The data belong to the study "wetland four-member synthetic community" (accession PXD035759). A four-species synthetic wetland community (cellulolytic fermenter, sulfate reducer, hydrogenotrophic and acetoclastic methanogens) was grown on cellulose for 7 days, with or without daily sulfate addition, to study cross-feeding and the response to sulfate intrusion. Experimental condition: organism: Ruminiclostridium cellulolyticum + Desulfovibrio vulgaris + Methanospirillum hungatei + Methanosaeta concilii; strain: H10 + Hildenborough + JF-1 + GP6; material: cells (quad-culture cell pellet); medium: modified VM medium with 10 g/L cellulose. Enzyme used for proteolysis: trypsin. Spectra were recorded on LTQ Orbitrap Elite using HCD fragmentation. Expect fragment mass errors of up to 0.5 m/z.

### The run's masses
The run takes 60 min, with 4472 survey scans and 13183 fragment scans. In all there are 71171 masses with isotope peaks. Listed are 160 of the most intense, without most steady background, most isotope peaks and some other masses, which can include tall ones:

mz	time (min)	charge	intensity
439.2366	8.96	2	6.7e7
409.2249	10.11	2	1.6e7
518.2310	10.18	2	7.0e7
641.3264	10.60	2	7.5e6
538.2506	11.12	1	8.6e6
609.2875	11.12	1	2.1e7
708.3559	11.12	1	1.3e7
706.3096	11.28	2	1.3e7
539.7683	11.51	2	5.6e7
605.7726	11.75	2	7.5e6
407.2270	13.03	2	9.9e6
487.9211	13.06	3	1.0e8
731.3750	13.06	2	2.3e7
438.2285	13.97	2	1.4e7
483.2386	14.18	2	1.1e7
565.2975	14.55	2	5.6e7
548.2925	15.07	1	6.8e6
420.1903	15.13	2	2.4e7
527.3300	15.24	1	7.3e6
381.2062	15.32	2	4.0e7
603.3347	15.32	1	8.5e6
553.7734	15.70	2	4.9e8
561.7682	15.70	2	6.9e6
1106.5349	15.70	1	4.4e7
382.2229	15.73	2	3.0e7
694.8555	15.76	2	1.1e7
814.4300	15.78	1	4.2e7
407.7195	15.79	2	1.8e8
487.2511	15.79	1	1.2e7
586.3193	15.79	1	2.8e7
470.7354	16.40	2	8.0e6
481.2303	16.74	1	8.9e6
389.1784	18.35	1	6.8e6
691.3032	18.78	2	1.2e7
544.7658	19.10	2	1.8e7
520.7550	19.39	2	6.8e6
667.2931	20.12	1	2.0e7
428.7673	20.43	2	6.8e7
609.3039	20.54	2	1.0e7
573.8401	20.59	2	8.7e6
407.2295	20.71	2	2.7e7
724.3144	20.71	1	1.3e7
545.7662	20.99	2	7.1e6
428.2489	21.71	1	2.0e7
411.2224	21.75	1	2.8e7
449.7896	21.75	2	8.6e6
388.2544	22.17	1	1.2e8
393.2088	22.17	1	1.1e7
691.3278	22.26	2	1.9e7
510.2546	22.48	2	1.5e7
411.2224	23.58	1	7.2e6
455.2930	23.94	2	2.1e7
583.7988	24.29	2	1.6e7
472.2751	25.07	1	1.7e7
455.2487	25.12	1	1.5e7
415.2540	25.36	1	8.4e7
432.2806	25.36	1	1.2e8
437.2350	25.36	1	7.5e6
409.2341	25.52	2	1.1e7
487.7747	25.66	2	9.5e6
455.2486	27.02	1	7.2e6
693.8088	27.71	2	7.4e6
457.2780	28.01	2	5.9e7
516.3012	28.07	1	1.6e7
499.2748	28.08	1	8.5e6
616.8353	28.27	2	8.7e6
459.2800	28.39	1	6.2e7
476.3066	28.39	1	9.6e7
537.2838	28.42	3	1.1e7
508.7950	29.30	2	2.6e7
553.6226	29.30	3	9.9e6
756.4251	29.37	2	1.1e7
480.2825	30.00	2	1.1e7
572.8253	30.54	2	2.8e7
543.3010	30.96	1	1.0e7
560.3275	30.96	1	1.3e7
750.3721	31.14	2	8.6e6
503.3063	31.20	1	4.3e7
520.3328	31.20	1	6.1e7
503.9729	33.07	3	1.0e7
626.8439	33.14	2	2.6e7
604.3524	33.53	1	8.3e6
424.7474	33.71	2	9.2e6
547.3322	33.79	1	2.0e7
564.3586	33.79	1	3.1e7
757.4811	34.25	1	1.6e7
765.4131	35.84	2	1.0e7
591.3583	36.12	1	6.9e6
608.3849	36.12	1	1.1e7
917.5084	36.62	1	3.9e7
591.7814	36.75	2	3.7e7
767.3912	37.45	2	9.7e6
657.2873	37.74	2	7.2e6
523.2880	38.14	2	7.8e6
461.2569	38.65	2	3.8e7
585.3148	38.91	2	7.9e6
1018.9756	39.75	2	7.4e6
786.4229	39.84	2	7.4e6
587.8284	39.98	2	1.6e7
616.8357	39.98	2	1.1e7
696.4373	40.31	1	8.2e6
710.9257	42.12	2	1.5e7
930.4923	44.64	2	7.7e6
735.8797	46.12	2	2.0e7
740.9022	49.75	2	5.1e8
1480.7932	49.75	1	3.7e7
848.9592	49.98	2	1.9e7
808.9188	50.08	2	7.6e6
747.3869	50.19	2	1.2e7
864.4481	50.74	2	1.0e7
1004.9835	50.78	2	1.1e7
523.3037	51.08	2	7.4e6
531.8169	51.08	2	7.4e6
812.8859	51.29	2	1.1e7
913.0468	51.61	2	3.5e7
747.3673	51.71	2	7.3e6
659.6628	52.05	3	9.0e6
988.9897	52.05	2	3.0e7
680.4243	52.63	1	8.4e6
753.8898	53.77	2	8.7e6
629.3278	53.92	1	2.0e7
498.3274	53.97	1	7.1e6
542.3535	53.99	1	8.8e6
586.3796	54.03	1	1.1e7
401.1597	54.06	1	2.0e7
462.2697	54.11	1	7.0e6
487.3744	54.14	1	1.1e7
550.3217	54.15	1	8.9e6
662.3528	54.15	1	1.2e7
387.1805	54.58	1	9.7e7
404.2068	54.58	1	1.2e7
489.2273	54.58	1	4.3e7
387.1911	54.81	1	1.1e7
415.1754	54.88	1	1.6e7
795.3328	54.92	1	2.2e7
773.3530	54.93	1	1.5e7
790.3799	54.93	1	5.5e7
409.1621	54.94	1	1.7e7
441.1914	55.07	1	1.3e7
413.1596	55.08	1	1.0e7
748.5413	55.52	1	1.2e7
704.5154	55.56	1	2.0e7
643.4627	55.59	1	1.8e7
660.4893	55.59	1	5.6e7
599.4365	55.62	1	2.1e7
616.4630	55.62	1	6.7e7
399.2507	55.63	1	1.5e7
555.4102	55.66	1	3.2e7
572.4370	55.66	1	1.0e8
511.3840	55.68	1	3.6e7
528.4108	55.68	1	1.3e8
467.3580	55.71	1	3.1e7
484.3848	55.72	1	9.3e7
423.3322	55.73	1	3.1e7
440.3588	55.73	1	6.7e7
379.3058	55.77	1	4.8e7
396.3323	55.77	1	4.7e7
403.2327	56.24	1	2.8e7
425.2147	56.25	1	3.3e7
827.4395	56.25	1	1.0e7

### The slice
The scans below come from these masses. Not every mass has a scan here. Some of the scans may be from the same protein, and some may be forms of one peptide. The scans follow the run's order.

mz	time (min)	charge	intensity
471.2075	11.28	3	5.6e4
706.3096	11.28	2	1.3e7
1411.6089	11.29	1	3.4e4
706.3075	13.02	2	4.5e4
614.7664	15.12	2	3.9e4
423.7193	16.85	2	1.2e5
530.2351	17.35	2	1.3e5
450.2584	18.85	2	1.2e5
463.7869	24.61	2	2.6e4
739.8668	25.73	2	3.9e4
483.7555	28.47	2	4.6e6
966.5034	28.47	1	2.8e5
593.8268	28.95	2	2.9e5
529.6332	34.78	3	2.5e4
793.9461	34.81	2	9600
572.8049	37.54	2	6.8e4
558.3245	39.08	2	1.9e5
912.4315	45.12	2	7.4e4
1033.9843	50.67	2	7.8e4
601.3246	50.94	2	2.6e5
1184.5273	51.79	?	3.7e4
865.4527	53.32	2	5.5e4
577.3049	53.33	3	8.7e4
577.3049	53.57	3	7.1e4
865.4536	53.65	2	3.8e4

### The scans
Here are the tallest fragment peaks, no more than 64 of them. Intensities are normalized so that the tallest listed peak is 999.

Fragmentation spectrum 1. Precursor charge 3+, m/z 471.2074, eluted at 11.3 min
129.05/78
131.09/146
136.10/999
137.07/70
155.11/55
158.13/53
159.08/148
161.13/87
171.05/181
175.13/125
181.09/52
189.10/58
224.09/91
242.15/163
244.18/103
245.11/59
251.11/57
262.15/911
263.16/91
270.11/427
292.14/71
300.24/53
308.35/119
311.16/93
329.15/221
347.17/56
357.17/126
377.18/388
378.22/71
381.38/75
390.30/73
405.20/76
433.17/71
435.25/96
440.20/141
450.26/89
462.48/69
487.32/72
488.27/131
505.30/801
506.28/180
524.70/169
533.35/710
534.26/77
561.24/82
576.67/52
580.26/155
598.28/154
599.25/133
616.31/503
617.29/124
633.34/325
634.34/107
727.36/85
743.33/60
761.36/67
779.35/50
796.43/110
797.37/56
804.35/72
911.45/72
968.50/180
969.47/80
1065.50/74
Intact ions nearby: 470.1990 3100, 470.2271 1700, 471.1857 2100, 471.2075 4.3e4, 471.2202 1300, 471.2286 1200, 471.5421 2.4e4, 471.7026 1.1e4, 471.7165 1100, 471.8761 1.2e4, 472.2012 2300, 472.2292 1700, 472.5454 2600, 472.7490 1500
Assignment: ASTSPGDYQQDSR [0.99]
Assignments:
- a2, 131.09
- imm. Y, 136.10
- y1-17, 158.13
- b2, 159.08
- y1, 175.13
- y3^2, 189.10
- b3-18 or b6-18^2, 242.15
- y2-18, 244.18
- b6^2, 251.11
- y2, 262.15
- b4-18, 329.15
- b4, 347.17
- y3, 377.18
- y3 M+1, 378.22
- y4-18, 487.32
- y4-17, 488.27
- y4, 505.30
- y4 M+1, 506.28
- y9^2, 533.35
- b7-18, 598.28
- b7, 616.31
- b7 M+1, 617.29
- y5, 633.34
- y5 M+1, 634.34
- b8-18, 761.36
- b8, 779.35
- y6, 796.43
- y6 M+1, 797.37
- y7, 911.45
- y8, 968.50
- y8 M+1, 969.47
- y9, 1065.50

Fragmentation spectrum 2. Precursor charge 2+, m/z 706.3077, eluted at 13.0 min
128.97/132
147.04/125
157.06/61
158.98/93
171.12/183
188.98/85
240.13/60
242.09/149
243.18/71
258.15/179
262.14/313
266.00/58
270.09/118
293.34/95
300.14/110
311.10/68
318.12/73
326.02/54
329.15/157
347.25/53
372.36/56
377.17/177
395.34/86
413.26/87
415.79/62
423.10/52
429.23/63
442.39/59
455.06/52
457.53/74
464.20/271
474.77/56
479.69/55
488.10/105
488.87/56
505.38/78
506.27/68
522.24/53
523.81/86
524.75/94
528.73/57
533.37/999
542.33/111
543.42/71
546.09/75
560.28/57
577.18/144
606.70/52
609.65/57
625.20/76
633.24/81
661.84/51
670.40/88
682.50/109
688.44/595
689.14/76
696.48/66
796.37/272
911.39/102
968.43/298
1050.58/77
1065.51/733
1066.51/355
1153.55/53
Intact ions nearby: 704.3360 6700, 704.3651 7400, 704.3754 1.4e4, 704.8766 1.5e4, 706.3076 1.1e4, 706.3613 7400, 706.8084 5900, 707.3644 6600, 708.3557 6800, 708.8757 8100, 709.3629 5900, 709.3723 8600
Same neutral mass as scan 1, at another charge, but 2 min later. Recurring here: that scan's y3, y4, y5, y6, y7, y8, y9 and y9^2.
Assignment: ASTSPGDYQQDSR [0.99]
Assignments:
- y1-18, 157.06
- b2, 158.98
- b3-18, 242.09
- y2, 262.14
- b4-18, 329.15
- b4, 347.25
- y3, 377.17
- y4, 505.38
- y9^2, 533.37
- y5, 633.24
- y6, 796.37
- y7, 911.39
- y8, 968.43
- y9, 1065.51
- y9 M+1, 1066.51

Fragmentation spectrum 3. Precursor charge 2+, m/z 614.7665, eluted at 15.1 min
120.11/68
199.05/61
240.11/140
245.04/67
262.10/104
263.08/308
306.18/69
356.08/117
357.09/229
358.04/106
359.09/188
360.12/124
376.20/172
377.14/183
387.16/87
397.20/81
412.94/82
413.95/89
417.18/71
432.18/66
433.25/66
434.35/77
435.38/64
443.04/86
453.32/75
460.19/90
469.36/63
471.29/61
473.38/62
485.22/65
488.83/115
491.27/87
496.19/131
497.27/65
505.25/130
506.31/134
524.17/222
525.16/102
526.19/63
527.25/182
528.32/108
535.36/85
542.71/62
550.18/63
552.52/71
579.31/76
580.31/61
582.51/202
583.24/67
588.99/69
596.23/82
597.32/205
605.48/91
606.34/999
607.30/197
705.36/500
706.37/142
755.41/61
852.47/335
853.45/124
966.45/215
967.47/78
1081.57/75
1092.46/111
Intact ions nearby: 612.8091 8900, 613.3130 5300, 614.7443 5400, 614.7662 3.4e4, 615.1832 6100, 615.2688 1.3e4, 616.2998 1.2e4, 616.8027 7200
Assignment: M(+15.99)DNFVTESNR [0.99]
Assignments:
- b2-18, 245.04
- b2, 263.08
- b3-18, 359.09
- y3, 376.20
- b3, 377.14
- a4, 496.19
- y4, 505.25
- b4-18, 506.31
- b4, 524.17
- b4 M+1, 525.16
- y5, 606.34
- y5 M+1, 607.30
- y6, 705.36
- y6 M+1, 706.37
- y7, 852.47
- y7 M+1, 853.45
- y8, 966.45
- y8 M+1, 967.47
- y9, 1081.57

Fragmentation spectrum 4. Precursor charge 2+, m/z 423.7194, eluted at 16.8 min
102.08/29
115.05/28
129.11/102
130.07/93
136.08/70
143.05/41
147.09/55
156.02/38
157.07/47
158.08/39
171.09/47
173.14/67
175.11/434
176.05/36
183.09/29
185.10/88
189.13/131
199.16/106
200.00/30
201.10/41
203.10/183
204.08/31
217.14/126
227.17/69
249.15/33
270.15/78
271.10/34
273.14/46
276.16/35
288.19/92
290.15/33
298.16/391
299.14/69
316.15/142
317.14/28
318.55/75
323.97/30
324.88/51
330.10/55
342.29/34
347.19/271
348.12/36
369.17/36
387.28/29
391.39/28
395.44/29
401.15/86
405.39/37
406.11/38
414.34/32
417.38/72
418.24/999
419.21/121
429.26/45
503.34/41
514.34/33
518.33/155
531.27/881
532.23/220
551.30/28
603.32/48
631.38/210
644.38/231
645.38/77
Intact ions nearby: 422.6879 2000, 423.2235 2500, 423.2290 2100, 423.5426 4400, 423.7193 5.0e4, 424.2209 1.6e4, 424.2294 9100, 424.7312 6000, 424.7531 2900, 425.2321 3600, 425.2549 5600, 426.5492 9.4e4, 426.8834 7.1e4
Assignment: DSLLAGDR [0.99]
Assignments:
- y1-18, 157.07
- y1 or a2, 175.11
- b2-18, 185.10
- b2, 203.10
- y2-17, 273.14
- a3, 288.19
- y2, 290.15
- b3-18, 298.16
- b3, 316.15
- y3, 347.19
- y4-17, 401.15
- y4, 418.24
- y4 M+1, 419.21
- b4, 429.26
- y5, 531.27
- y5 M+1, 532.23
- y6, 644.38
- y6 M+1, 645.38

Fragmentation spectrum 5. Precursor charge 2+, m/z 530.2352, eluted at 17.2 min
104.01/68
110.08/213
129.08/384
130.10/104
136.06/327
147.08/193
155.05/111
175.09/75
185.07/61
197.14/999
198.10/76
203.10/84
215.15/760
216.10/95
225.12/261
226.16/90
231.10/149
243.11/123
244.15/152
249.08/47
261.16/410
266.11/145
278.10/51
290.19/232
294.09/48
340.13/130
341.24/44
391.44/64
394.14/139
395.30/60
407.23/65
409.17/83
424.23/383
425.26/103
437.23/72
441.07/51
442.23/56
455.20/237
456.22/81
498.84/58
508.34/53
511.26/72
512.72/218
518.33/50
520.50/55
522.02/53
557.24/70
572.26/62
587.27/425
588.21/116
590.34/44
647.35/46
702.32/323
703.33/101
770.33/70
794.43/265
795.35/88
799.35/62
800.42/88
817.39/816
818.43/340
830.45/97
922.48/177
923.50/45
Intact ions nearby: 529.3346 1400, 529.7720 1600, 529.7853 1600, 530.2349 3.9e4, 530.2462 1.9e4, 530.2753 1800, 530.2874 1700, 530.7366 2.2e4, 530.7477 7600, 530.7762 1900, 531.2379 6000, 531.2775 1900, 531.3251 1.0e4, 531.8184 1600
Assignment: EIDDYYNK [0.99]
Assignments:
- y1-18, 129.08
- imm. Y, 136.06
- y1, 147.08
- a2, 215.15
- b2-18, 225.12
- b2, 243.11
- y2-17, 244.15
- y2, 261.16
- y4^2, 294.09
- b3-18, 340.13
- y3-17, 407.23
- y6^2, 409.17
- y3, 424.23
- y3 M+1, 425.26
- b4-18, 455.20
- b4-18 M+1, 456.22
- y4, 587.27
- y4 M+1, 588.21
- y5, 702.32
- y5 M+1, 703.33
- y6, 817.39
- y6 M+1, 818.43

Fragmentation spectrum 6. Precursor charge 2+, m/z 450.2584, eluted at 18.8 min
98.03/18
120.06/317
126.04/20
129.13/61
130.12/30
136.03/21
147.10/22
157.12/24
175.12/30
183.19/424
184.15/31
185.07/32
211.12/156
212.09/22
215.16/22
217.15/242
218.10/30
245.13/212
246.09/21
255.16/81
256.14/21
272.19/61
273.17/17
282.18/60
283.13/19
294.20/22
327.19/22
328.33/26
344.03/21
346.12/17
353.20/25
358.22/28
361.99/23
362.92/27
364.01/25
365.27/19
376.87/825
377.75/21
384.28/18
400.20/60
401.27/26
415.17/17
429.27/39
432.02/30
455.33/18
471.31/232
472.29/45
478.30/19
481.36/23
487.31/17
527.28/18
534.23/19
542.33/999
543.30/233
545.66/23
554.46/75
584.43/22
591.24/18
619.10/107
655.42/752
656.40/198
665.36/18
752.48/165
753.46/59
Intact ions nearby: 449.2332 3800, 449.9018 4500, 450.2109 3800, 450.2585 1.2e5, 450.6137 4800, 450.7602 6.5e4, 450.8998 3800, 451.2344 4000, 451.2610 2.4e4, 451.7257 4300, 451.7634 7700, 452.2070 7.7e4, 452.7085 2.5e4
Assignment: FPIAAQPR [0.99]
Assignments:
- y1-18, 157.12
- y1, 175.12
- a2, 217.15
- b2, 245.13
- y2-17, 255.16
- y2, 272.19
- b3, 358.22
- y7^2, 376.87
- y3, 400.20
- b4, 429.27
- y4, 471.31
- y5, 542.33
- y5 M+1, 543.30
- y6, 655.42
- y6 M+1, 656.40
- y7, 752.48
- y7 M+1, 753.46

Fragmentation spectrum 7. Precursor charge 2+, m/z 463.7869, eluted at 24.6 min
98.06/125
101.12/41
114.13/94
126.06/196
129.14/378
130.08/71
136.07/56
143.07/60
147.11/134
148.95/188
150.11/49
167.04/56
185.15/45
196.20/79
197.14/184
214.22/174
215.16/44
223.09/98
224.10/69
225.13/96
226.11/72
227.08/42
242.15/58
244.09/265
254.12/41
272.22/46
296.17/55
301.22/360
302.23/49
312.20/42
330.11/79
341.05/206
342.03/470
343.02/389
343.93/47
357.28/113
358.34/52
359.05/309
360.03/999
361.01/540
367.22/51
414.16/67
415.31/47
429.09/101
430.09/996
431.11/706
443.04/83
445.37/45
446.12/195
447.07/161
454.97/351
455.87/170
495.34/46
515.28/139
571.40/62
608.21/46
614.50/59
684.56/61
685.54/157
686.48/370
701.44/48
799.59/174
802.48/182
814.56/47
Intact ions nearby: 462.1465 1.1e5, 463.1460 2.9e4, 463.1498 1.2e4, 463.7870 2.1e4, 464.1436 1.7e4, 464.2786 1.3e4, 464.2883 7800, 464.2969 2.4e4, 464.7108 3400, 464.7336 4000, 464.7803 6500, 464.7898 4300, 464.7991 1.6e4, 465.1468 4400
Assignment: QIAVTLPGK [0.85]; alternatively QIAVTLGPK [0.05]
The order of two neighbouring residues is in doubt.
Assignments under the best match:
- a1, 101.12
- y1-18, 129.14
- y1, 147.11
- a2, 214.22
- b2-17, 225.13
- b2, 242.15
- b3-17, 296.17
- y3, 301.22
- y4, 414.16
- parent-18^2, 454.97
- b5-18, 495.34
- y5, 515.28
- y6, 614.50
- y7, 685.54

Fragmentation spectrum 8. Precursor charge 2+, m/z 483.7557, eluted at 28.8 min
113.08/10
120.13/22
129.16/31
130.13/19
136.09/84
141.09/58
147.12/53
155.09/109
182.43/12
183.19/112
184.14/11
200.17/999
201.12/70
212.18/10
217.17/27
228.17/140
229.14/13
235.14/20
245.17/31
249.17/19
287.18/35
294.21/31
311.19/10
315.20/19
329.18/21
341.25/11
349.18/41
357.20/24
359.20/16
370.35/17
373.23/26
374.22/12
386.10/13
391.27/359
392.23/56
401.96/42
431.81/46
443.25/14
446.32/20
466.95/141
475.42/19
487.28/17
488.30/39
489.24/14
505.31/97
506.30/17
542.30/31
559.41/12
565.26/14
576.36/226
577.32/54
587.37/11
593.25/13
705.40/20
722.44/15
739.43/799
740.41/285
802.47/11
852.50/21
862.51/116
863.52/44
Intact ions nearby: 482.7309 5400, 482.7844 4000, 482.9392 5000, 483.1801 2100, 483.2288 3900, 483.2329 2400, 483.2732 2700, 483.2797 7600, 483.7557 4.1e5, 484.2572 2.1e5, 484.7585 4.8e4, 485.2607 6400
Assignment: NIYANPFK [0.99]
Assignments:
- imm. F, 120.13
- y1-18, 129.16
- imm. Y, 136.09
- y1, 147.12
- a2, 200.17
- b2, 228.17
- y2, 294.21
- y3 or b3, 391.27
- y4-17, 488.30
- y4-17 M+1, 489.24
- y4, 505.31
- y4 M+1, 506.30
- y5 or b5, 576.36
- y6, 739.43
- y6 M+1, 740.41
- y7, 852.50

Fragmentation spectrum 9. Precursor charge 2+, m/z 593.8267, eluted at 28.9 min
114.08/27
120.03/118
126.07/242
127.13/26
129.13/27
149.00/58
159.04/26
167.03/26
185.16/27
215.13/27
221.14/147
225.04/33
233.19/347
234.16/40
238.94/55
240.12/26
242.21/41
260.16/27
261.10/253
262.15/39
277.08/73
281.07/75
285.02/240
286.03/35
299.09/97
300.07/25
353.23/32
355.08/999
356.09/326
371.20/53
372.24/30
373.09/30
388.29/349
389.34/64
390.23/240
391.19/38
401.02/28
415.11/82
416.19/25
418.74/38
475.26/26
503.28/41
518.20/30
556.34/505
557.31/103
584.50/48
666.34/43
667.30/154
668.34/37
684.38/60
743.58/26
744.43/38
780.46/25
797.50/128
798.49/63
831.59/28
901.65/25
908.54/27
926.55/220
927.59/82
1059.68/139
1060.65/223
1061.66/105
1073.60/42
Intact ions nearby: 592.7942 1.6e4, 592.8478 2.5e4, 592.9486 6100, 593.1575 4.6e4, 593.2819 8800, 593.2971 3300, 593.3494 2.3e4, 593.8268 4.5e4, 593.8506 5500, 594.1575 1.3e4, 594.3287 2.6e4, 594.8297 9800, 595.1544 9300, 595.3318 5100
Assignment: LFELQPAPGSK [0.99]
Assignments:
- imm. F, 120.03
- y1-18, 129.13
- y5-18^2, 221.14
- a2, 233.19
- y2, 234.16
- b2, 261.10
- y4-17, 371.20
- y4, 388.29
- y4 M+1, 389.34
- b3, 390.23
- b3 M+1, 391.19
- a4, 475.26
- b4, 503.28
- y6, 556.34
- y6 M+1, 557.31
- y7-18, 666.34
- y7-17, 667.30
- y7-17 M+1, 668.34
- y7, 684.38
- y8-17, 780.46
- y8, 797.50
- y8 M+1, 798.49
- y9-18, 908.54
- y9, 926.55
- y9 M+1, 927.59
- y10, 1073.60

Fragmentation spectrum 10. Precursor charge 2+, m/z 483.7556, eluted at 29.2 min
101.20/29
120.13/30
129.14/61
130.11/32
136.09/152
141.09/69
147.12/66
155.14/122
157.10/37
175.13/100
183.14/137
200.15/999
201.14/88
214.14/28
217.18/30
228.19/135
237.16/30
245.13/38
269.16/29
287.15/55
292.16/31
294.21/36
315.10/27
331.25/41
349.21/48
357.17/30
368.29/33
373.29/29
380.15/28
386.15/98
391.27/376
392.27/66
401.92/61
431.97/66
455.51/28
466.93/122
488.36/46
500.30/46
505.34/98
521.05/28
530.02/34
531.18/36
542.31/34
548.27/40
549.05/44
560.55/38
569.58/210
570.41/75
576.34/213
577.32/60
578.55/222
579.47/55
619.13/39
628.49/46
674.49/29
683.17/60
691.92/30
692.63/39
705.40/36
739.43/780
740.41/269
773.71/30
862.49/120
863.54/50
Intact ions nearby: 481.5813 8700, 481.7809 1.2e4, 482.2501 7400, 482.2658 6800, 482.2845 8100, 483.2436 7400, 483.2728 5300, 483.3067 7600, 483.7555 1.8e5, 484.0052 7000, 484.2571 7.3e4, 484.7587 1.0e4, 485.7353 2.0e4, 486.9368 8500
The same precursor as scan 8 and at about the same time. The peaks in common include scan 8's b2, y1, y2, y4 and y6.
Assignment: NIYANPFK [0.99]
Assignments:
- imm. F, 120.13
- y1-18, 129.14
- imm. Y, 136.09
- y1, 147.12
- a2, 200.15
- b2, 228.19
- y2, 294.21
- y3 or b3, 391.27
- y4-17, 488.36
- y4, 505.34
- y5 or b5, 576.34
- y6, 739.43
- y6 M+1, 740.41

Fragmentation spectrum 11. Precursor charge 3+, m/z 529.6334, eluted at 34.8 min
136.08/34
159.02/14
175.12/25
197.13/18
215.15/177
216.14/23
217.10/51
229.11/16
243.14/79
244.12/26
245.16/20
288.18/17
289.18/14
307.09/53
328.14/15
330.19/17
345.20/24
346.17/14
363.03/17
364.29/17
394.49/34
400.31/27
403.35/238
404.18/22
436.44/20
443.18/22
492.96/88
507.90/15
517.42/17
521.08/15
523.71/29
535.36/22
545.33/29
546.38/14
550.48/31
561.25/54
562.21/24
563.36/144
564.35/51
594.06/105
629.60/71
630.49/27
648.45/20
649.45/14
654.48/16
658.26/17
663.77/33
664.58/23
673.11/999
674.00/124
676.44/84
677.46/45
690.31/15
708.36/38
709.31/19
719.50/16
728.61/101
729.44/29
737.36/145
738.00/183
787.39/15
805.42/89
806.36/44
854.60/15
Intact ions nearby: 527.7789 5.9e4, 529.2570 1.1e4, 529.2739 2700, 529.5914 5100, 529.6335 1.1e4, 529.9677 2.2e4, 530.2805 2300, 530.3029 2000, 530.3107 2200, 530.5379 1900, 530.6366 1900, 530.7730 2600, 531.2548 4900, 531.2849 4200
Assignment: LESASDITVLNRIR [0.99]
Assignments:
- y1, 175.12
- a2, 215.15
- b2, 243.14
- b8-18^2, 400.31
- y8^2, 492.96
- y9^2, 550.48
- b11-18^2, 563.36
- y10^2, 594.06
- y11^2, 629.60
- y12^2, 673.11
- y13-18^2, 728.61
- y13^2, 737.36

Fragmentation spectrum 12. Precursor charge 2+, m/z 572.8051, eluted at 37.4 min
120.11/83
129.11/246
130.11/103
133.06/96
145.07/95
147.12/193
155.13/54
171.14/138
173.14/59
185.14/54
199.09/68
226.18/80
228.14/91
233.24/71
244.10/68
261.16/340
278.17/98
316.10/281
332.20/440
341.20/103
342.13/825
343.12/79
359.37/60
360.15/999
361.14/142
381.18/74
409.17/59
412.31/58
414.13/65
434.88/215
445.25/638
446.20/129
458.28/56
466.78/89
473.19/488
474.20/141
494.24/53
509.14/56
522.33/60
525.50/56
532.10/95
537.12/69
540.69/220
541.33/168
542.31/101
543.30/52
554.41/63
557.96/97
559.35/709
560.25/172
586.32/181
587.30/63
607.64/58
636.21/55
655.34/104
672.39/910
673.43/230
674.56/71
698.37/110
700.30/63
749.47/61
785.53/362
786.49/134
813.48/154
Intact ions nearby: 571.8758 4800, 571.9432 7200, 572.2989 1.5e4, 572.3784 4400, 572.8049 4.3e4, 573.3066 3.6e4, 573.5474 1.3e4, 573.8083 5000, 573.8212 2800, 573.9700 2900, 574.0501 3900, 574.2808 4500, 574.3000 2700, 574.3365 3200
Assignment: (-17.03)-QTM(+15.99)ILNIANK [0.99]
Assignments:
- y1-18, 129.11
- y1, 147.12
- a2, 185.14
- y2-17, 244.10
- y2, 261.16
- y3, 332.20
- b3-18, 342.13
- b3, 360.15
- b3 M+1, 361.14
- y4, 445.25
- y4 M+1, 446.20
- y8^2, 466.78
- b4, 473.19
- b4 M+1, 474.20
- y5-18, 541.33
- y5, 559.35
- y5 M+1, 560.25
- b5, 586.32
- b5 M+1, 587.30
- y6-17, 655.34
- y6, 672.39
- y6 M+1, 673.43
- b6, 700.30
- y7, 785.53
- y7 M+1, 786.49
- b7, 813.48

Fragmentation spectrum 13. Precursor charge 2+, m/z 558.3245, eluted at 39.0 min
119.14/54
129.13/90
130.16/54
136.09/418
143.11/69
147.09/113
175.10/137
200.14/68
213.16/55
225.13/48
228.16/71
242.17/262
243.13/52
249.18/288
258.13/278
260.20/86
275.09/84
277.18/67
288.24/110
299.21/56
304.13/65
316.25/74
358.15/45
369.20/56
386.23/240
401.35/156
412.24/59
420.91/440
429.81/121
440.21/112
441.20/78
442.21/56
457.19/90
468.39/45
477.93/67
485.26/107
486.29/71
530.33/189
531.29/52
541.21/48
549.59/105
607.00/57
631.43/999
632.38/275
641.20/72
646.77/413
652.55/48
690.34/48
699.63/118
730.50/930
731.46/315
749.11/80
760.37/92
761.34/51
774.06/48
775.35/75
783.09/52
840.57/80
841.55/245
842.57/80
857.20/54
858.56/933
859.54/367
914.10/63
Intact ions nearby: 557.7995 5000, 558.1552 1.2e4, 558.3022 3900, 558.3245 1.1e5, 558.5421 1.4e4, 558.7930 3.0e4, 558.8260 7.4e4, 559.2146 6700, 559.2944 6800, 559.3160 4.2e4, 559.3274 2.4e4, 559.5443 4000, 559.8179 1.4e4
Assignment: SGIQVTELLR [0.99]
Assignments:
- y1, 175.10
- b3, 258.13
- y2, 288.24
- y5^2, 316.25
- a4, 358.15
- b4-17, 369.20
- b4, 386.23
- y3, 401.35
- y7-18^2, 420.91
- y7^2, 429.81
- b5, 485.26
- y4, 530.33
- y4 M+1, 531.29
- parent-18^2, 549.59
- y5, 631.43
- y5 M+1, 632.38
- y6, 730.50
- y6 M+1, 731.46
- y7-18, 840.57
- y7-17, 841.55
- y7-17 M+1, 842.57
- y7, 858.56
- y7 M+1, 859.54

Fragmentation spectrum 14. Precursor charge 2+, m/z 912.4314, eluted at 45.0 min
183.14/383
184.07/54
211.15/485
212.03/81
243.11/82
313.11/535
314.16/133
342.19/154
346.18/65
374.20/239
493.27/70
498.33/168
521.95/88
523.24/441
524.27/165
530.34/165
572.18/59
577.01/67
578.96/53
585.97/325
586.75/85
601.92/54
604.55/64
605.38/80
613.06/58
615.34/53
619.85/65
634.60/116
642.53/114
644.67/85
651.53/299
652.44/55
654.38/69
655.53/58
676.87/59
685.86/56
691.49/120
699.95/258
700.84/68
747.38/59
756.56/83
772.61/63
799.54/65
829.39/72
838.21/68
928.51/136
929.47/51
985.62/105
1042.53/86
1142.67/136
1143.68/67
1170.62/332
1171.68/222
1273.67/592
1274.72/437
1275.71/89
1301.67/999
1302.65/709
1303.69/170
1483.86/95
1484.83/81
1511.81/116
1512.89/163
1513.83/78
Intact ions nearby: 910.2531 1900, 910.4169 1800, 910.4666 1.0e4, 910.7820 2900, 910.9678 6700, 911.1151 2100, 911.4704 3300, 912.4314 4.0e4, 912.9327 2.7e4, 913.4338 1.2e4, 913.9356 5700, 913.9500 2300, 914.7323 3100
Assignment: AGGGVRPGFEGGQMPLYM [0.99]
Assignments:
- b4, 243.11
- y2, 313.11
- b5, 342.19
- b11^2, 493.27
- b6, 498.33
- b12^2, 521.95
- y4, 523.24
- y4 M+1, 524.27
- b13^2, 585.97
- b14^2, 651.53
- b8, 652.44
- y5, 654.38
- b15^2, 699.95
- b16^2, 756.56
- b9, 799.54
- b10, 928.51
- b10 M+1, 929.47
- b11, 985.62
- b12, 1042.53
- b13, 1170.62
- b13 M+1, 1171.68
- a14, 1273.67
- b14, 1301.67
- b14 M+1, 1302.65
- b16, 1511.81

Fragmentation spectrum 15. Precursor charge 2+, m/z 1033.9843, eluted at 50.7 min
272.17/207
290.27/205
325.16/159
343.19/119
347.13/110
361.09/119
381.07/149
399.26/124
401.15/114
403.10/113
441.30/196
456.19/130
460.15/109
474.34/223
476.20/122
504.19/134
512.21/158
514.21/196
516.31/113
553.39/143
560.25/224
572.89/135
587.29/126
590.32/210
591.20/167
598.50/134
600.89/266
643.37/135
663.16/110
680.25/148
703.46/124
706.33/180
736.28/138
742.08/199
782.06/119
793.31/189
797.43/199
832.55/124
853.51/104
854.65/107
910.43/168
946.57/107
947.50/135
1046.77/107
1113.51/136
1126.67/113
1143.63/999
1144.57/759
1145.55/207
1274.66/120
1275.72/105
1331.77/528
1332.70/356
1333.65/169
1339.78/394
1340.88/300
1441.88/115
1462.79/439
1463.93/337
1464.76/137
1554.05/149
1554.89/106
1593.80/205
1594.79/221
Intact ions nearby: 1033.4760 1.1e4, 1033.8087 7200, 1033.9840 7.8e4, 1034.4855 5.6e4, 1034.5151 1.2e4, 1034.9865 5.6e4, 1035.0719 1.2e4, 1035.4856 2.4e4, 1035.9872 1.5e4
Assignment: IASAMMMGMPVDELNEISK [0.99]
Assignments:
- b3, 272.17
- b4-18, 325.16
- b4, 343.19
- y3, 347.13
- b5-18, 456.19
- b5, 474.34
- y4, 476.20
- b6-18, 587.29
- y5, 590.32
- y6, 703.46
- b7, 736.28
- b8, 793.31
- y14^2, 797.43
- y7, 832.55
- y8, 947.50
- y10, 1143.63
- y10 M+1, 1144.57
- y11, 1274.66
- y11 M+1, 1275.72
- y12, 1331.77
- y12 M+1, 1332.70
- y13, 1462.79
- y13 M+1, 1463.93
- y14, 1593.80
- y14 M+1, 1594.79

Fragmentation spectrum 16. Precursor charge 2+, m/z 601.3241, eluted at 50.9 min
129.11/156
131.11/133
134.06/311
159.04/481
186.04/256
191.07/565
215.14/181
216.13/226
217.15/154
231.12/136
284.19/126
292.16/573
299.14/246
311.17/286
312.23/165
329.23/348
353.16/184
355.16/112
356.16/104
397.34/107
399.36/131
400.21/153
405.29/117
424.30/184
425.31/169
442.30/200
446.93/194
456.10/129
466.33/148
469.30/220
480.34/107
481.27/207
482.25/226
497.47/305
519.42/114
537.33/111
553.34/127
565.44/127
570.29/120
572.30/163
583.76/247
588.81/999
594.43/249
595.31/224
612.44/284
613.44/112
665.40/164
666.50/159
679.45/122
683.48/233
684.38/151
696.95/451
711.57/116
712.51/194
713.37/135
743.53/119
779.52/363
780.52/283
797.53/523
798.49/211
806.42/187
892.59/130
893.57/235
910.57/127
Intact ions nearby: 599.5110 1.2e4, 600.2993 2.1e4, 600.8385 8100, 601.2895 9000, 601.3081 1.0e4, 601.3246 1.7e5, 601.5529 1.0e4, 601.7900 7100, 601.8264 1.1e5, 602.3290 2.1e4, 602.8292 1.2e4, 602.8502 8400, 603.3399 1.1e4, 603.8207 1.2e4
Assignment: QSILGLANLTGD [0.99]
Assignments:
- y1, 134.06
- y2, 191.07
- b2, 216.13
- y3, 292.16
- b3-18, 311.17
- b3, 329.23
- y4, 405.29
- b4-18, 424.30
- b4, 442.30
- b5-18, 481.27
- b5-17, 482.25
- y5, 519.42
- y6-18, 572.30
- b6-18, 594.43
- b6, 612.44
- b6 M+1, 613.44
- b7-18, 665.40
- b7, 683.48
- b8-18, 779.52
- b8, 797.53
- b8 M+1, 798.49
- b9-18, 892.59
- b9-17, 893.57
- b9, 910.57

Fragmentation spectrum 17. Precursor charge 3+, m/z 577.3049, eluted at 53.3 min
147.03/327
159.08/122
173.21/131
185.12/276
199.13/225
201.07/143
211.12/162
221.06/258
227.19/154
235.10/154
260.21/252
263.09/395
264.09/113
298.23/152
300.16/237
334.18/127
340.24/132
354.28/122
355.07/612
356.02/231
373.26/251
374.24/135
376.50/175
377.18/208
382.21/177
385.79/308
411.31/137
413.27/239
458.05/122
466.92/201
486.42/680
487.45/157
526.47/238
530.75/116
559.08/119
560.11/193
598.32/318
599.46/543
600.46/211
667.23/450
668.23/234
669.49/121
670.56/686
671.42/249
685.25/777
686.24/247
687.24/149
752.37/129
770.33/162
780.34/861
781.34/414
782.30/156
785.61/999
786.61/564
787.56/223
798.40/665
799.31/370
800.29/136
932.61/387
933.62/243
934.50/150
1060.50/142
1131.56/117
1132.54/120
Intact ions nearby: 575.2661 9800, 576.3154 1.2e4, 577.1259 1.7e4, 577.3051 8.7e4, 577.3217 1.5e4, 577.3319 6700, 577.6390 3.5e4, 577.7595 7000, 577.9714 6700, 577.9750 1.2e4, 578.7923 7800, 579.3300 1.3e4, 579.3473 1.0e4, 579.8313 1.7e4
Assignment: DEHTDSLFDAILLLK [0.99]
Assignments:
- y1, 147.03
- b2-18, 227.19
- y2, 260.21
- y3, 373.26
- b3, 382.21
- y8^2, 466.92
- y4, 486.42
- y4 M+1, 487.45
- b9^2, 530.75
- b5, 598.32
- y5, 599.46
- y5 M+1, 600.46
- b6-18, 667.23
- b6-18 M+1, 668.23
- y6, 670.56
- y6 M+1, 671.42
- b6, 685.25
- b6 M+1, 686.24
- b7-18, 780.34
- b7-18 M+1, 781.34
- y7, 785.61
- y7 M+1, 786.61
- b7, 798.40
- b7 M+1, 799.31
- y8, 932.61
- y8 M+1, 933.62
- b9, 1060.50
- b10, 1131.56

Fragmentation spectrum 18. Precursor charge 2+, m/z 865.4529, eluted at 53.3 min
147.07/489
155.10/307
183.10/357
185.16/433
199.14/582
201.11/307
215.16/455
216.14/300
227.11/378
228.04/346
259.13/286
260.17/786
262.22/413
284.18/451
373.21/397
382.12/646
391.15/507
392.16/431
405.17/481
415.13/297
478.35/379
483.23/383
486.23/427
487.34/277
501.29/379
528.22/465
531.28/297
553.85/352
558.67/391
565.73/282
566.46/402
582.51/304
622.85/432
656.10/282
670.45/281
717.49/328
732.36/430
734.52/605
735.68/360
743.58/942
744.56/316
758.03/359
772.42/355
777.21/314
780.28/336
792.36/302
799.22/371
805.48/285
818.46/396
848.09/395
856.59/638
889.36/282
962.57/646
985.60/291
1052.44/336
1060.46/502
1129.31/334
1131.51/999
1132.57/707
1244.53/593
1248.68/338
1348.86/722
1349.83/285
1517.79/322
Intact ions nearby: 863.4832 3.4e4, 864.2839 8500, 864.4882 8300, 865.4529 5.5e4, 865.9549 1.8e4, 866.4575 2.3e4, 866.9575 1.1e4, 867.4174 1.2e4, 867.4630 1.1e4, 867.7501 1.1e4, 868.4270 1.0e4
The same neutral mass as scan 17, in a different charge state and at about the same time. Shared peaks include that scan's b3, b9, b10, y1, y2, y3, y4 and y6.
Assignment: DEHTDSLFDAILLLK [0.99]
Assignments:
- y1, 147.07
- b2-18, 227.11
- y2, 260.17
- y3, 373.21
- b3, 382.12
- b4, 483.23
- y4, 486.23
- y6, 670.45
- y13^2, 743.58
- parent-18^2, 856.59
- b9, 1060.46
- b10, 1131.51
- b11, 1244.53
- y12, 1348.86
- y12 M+1, 1349.83

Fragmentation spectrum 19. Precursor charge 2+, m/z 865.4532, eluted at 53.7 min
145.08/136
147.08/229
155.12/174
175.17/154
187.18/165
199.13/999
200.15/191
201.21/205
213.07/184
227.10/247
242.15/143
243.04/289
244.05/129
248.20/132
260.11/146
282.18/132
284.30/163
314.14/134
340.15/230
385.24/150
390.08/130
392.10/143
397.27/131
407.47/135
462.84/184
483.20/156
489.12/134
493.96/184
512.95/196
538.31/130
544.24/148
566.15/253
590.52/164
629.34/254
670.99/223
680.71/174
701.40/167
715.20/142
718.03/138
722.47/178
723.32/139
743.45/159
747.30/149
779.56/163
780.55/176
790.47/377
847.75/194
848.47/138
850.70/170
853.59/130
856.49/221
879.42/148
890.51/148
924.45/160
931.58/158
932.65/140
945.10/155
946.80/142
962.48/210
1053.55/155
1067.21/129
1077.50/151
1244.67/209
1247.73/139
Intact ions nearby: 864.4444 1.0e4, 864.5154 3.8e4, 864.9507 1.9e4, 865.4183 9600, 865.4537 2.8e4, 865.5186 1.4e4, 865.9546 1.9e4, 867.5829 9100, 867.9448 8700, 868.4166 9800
Same precursor as scan 18 and at about the same time. Recurring here: scan 18's b4, b11, y1, y2 and y13^2.
Assignment: DEHTDSLFDAILLLK [0.99]
Assignments:
- y1, 147.08
- b2-18, 227.10
- y2-18, 242.15
- y2, 260.11
- b4, 483.20
- y13^2, 743.45
- parent-18^2, 856.49
- b11, 1244.67
- y11, 1247.73

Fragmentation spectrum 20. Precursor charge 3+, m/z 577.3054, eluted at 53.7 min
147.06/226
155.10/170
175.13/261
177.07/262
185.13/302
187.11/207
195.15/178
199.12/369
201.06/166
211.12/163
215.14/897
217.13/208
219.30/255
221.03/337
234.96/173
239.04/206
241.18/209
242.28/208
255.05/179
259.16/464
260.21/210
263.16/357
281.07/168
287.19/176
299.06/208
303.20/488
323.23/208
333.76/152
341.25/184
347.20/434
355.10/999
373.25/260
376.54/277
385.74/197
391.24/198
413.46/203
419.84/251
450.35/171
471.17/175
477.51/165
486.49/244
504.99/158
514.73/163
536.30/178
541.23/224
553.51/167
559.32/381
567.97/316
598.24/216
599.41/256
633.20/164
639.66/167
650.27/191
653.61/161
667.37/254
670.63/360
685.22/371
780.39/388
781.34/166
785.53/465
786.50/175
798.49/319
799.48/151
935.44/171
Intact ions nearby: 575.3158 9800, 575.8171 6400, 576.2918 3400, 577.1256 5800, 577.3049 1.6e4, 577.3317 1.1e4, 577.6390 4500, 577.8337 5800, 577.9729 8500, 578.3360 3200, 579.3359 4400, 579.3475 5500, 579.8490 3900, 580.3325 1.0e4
The same precursor as scan 17 and at about the same time. The peaks in common include scan 17's b6, b7, y1, y3, y4, y5, y6 and y7.
Assignment: DEHTDSLFDAILLLK [0.99]
Assignments:
- y1, 147.06
- a2, 217.13
- y3, 373.25
- y4, 486.49
- b5, 598.24
- y5, 599.41
- y6, 670.63
- b6, 685.22
- y7, 785.53
- y7 M+1, 786.50
- b7, 798.49
- b7 M+1, 799.48

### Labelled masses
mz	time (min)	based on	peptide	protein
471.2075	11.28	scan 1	ASTSPGDYQQDSR	cellulase (B8I7X6)
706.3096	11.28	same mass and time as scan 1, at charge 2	ASTSPGDYQQDSR	cellulase (B8I7X6)
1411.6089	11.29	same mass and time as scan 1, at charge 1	ASTSPGDYQQDSR	cellulase (B8I7X6)
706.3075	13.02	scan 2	ASTSPGDYQQDSR	cellulase (B8I7X6)
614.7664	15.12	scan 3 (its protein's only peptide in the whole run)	M(+15.99)DNFVTESNR	Phosphoesterase PA-phosphatase related (B8I0T5) (rests on one peptide)
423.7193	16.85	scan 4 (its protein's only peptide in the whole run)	DSLLAGDR	DNA-binding protein HU, beta subunit, putative (Q72AX6) (rests on one peptide)
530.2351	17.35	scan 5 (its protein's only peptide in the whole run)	EIDDYYNK	Uncharacterized protein (B8I2J5) (rests on one peptide)
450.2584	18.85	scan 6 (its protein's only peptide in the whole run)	FPIAAQPR	PilZ domain-containing protein (Q72FH3) (rests on one peptide)
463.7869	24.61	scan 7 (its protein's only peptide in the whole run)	QIAVTLPGK	rpoB (rests on one peptide)
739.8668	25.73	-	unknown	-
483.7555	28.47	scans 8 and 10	NIYANPFK	cellulase (B8I7X6)
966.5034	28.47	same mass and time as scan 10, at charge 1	NIYANPFK	cellulase (B8I7X6)
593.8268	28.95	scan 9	LFELQPAPGSK	rplO
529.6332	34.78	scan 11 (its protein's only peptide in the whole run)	LESASDITVLNRIR	Homoserine dehydrogenase (B8I1Y0) (rests on one peptide)
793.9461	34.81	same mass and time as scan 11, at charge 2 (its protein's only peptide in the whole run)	LESASDITVLNRIR	Homoserine dehydrogenase (B8I1Y0) (rests on one peptide)
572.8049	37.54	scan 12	(-17.03)-QTM(+15.99)ILNIANK	cellulase (B8I7X6)
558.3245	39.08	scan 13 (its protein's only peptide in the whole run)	SGIQVTELLR	mnmG (rests on one peptide)
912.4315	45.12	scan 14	AGGGVRPGFEGGQMPLYM	rplO
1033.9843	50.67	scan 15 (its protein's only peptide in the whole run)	IASAMMMGMPVDELNEISK	CheC domain protein (B8I4W2) (rests on one peptide)
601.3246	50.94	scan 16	QSILGLANLTGD	cellulase (B8I7X6)
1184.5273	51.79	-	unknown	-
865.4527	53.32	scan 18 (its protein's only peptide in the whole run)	DEHTDSLFDAILLLK	TrpR like protein, YerC/YecD (B8I1Y3) (rests on one peptide)
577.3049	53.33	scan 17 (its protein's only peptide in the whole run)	DEHTDSLFDAILLLK	TrpR like protein, YerC/YecD (B8I1Y3) (rests on one peptide)
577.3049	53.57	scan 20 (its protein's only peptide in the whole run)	DEHTDSLFDAILLLK	TrpR like protein, YerC/YecD (B8I1Y3) (rests on one peptide)
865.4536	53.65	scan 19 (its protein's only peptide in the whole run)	DEHTDSLFDAILLLK	TrpR like protein, YerC/YecD (B8I1Y3) (rests on one peptide)

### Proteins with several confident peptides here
- Scans 1, 2, 8, 10, 12 and 16: 4 peptides of cellulase (Ccel_0755, B8I7X6). These scans cover residues 43-55, 139-146, 467-476 and 603-614 of its 646 residues.
- Scans 9 and 14: 2 peptides of Large ribosomal subunit protein uL15 (rplO, B8I7Z8). These scans cover residues 3-13 and 42-59 of its 147 residues.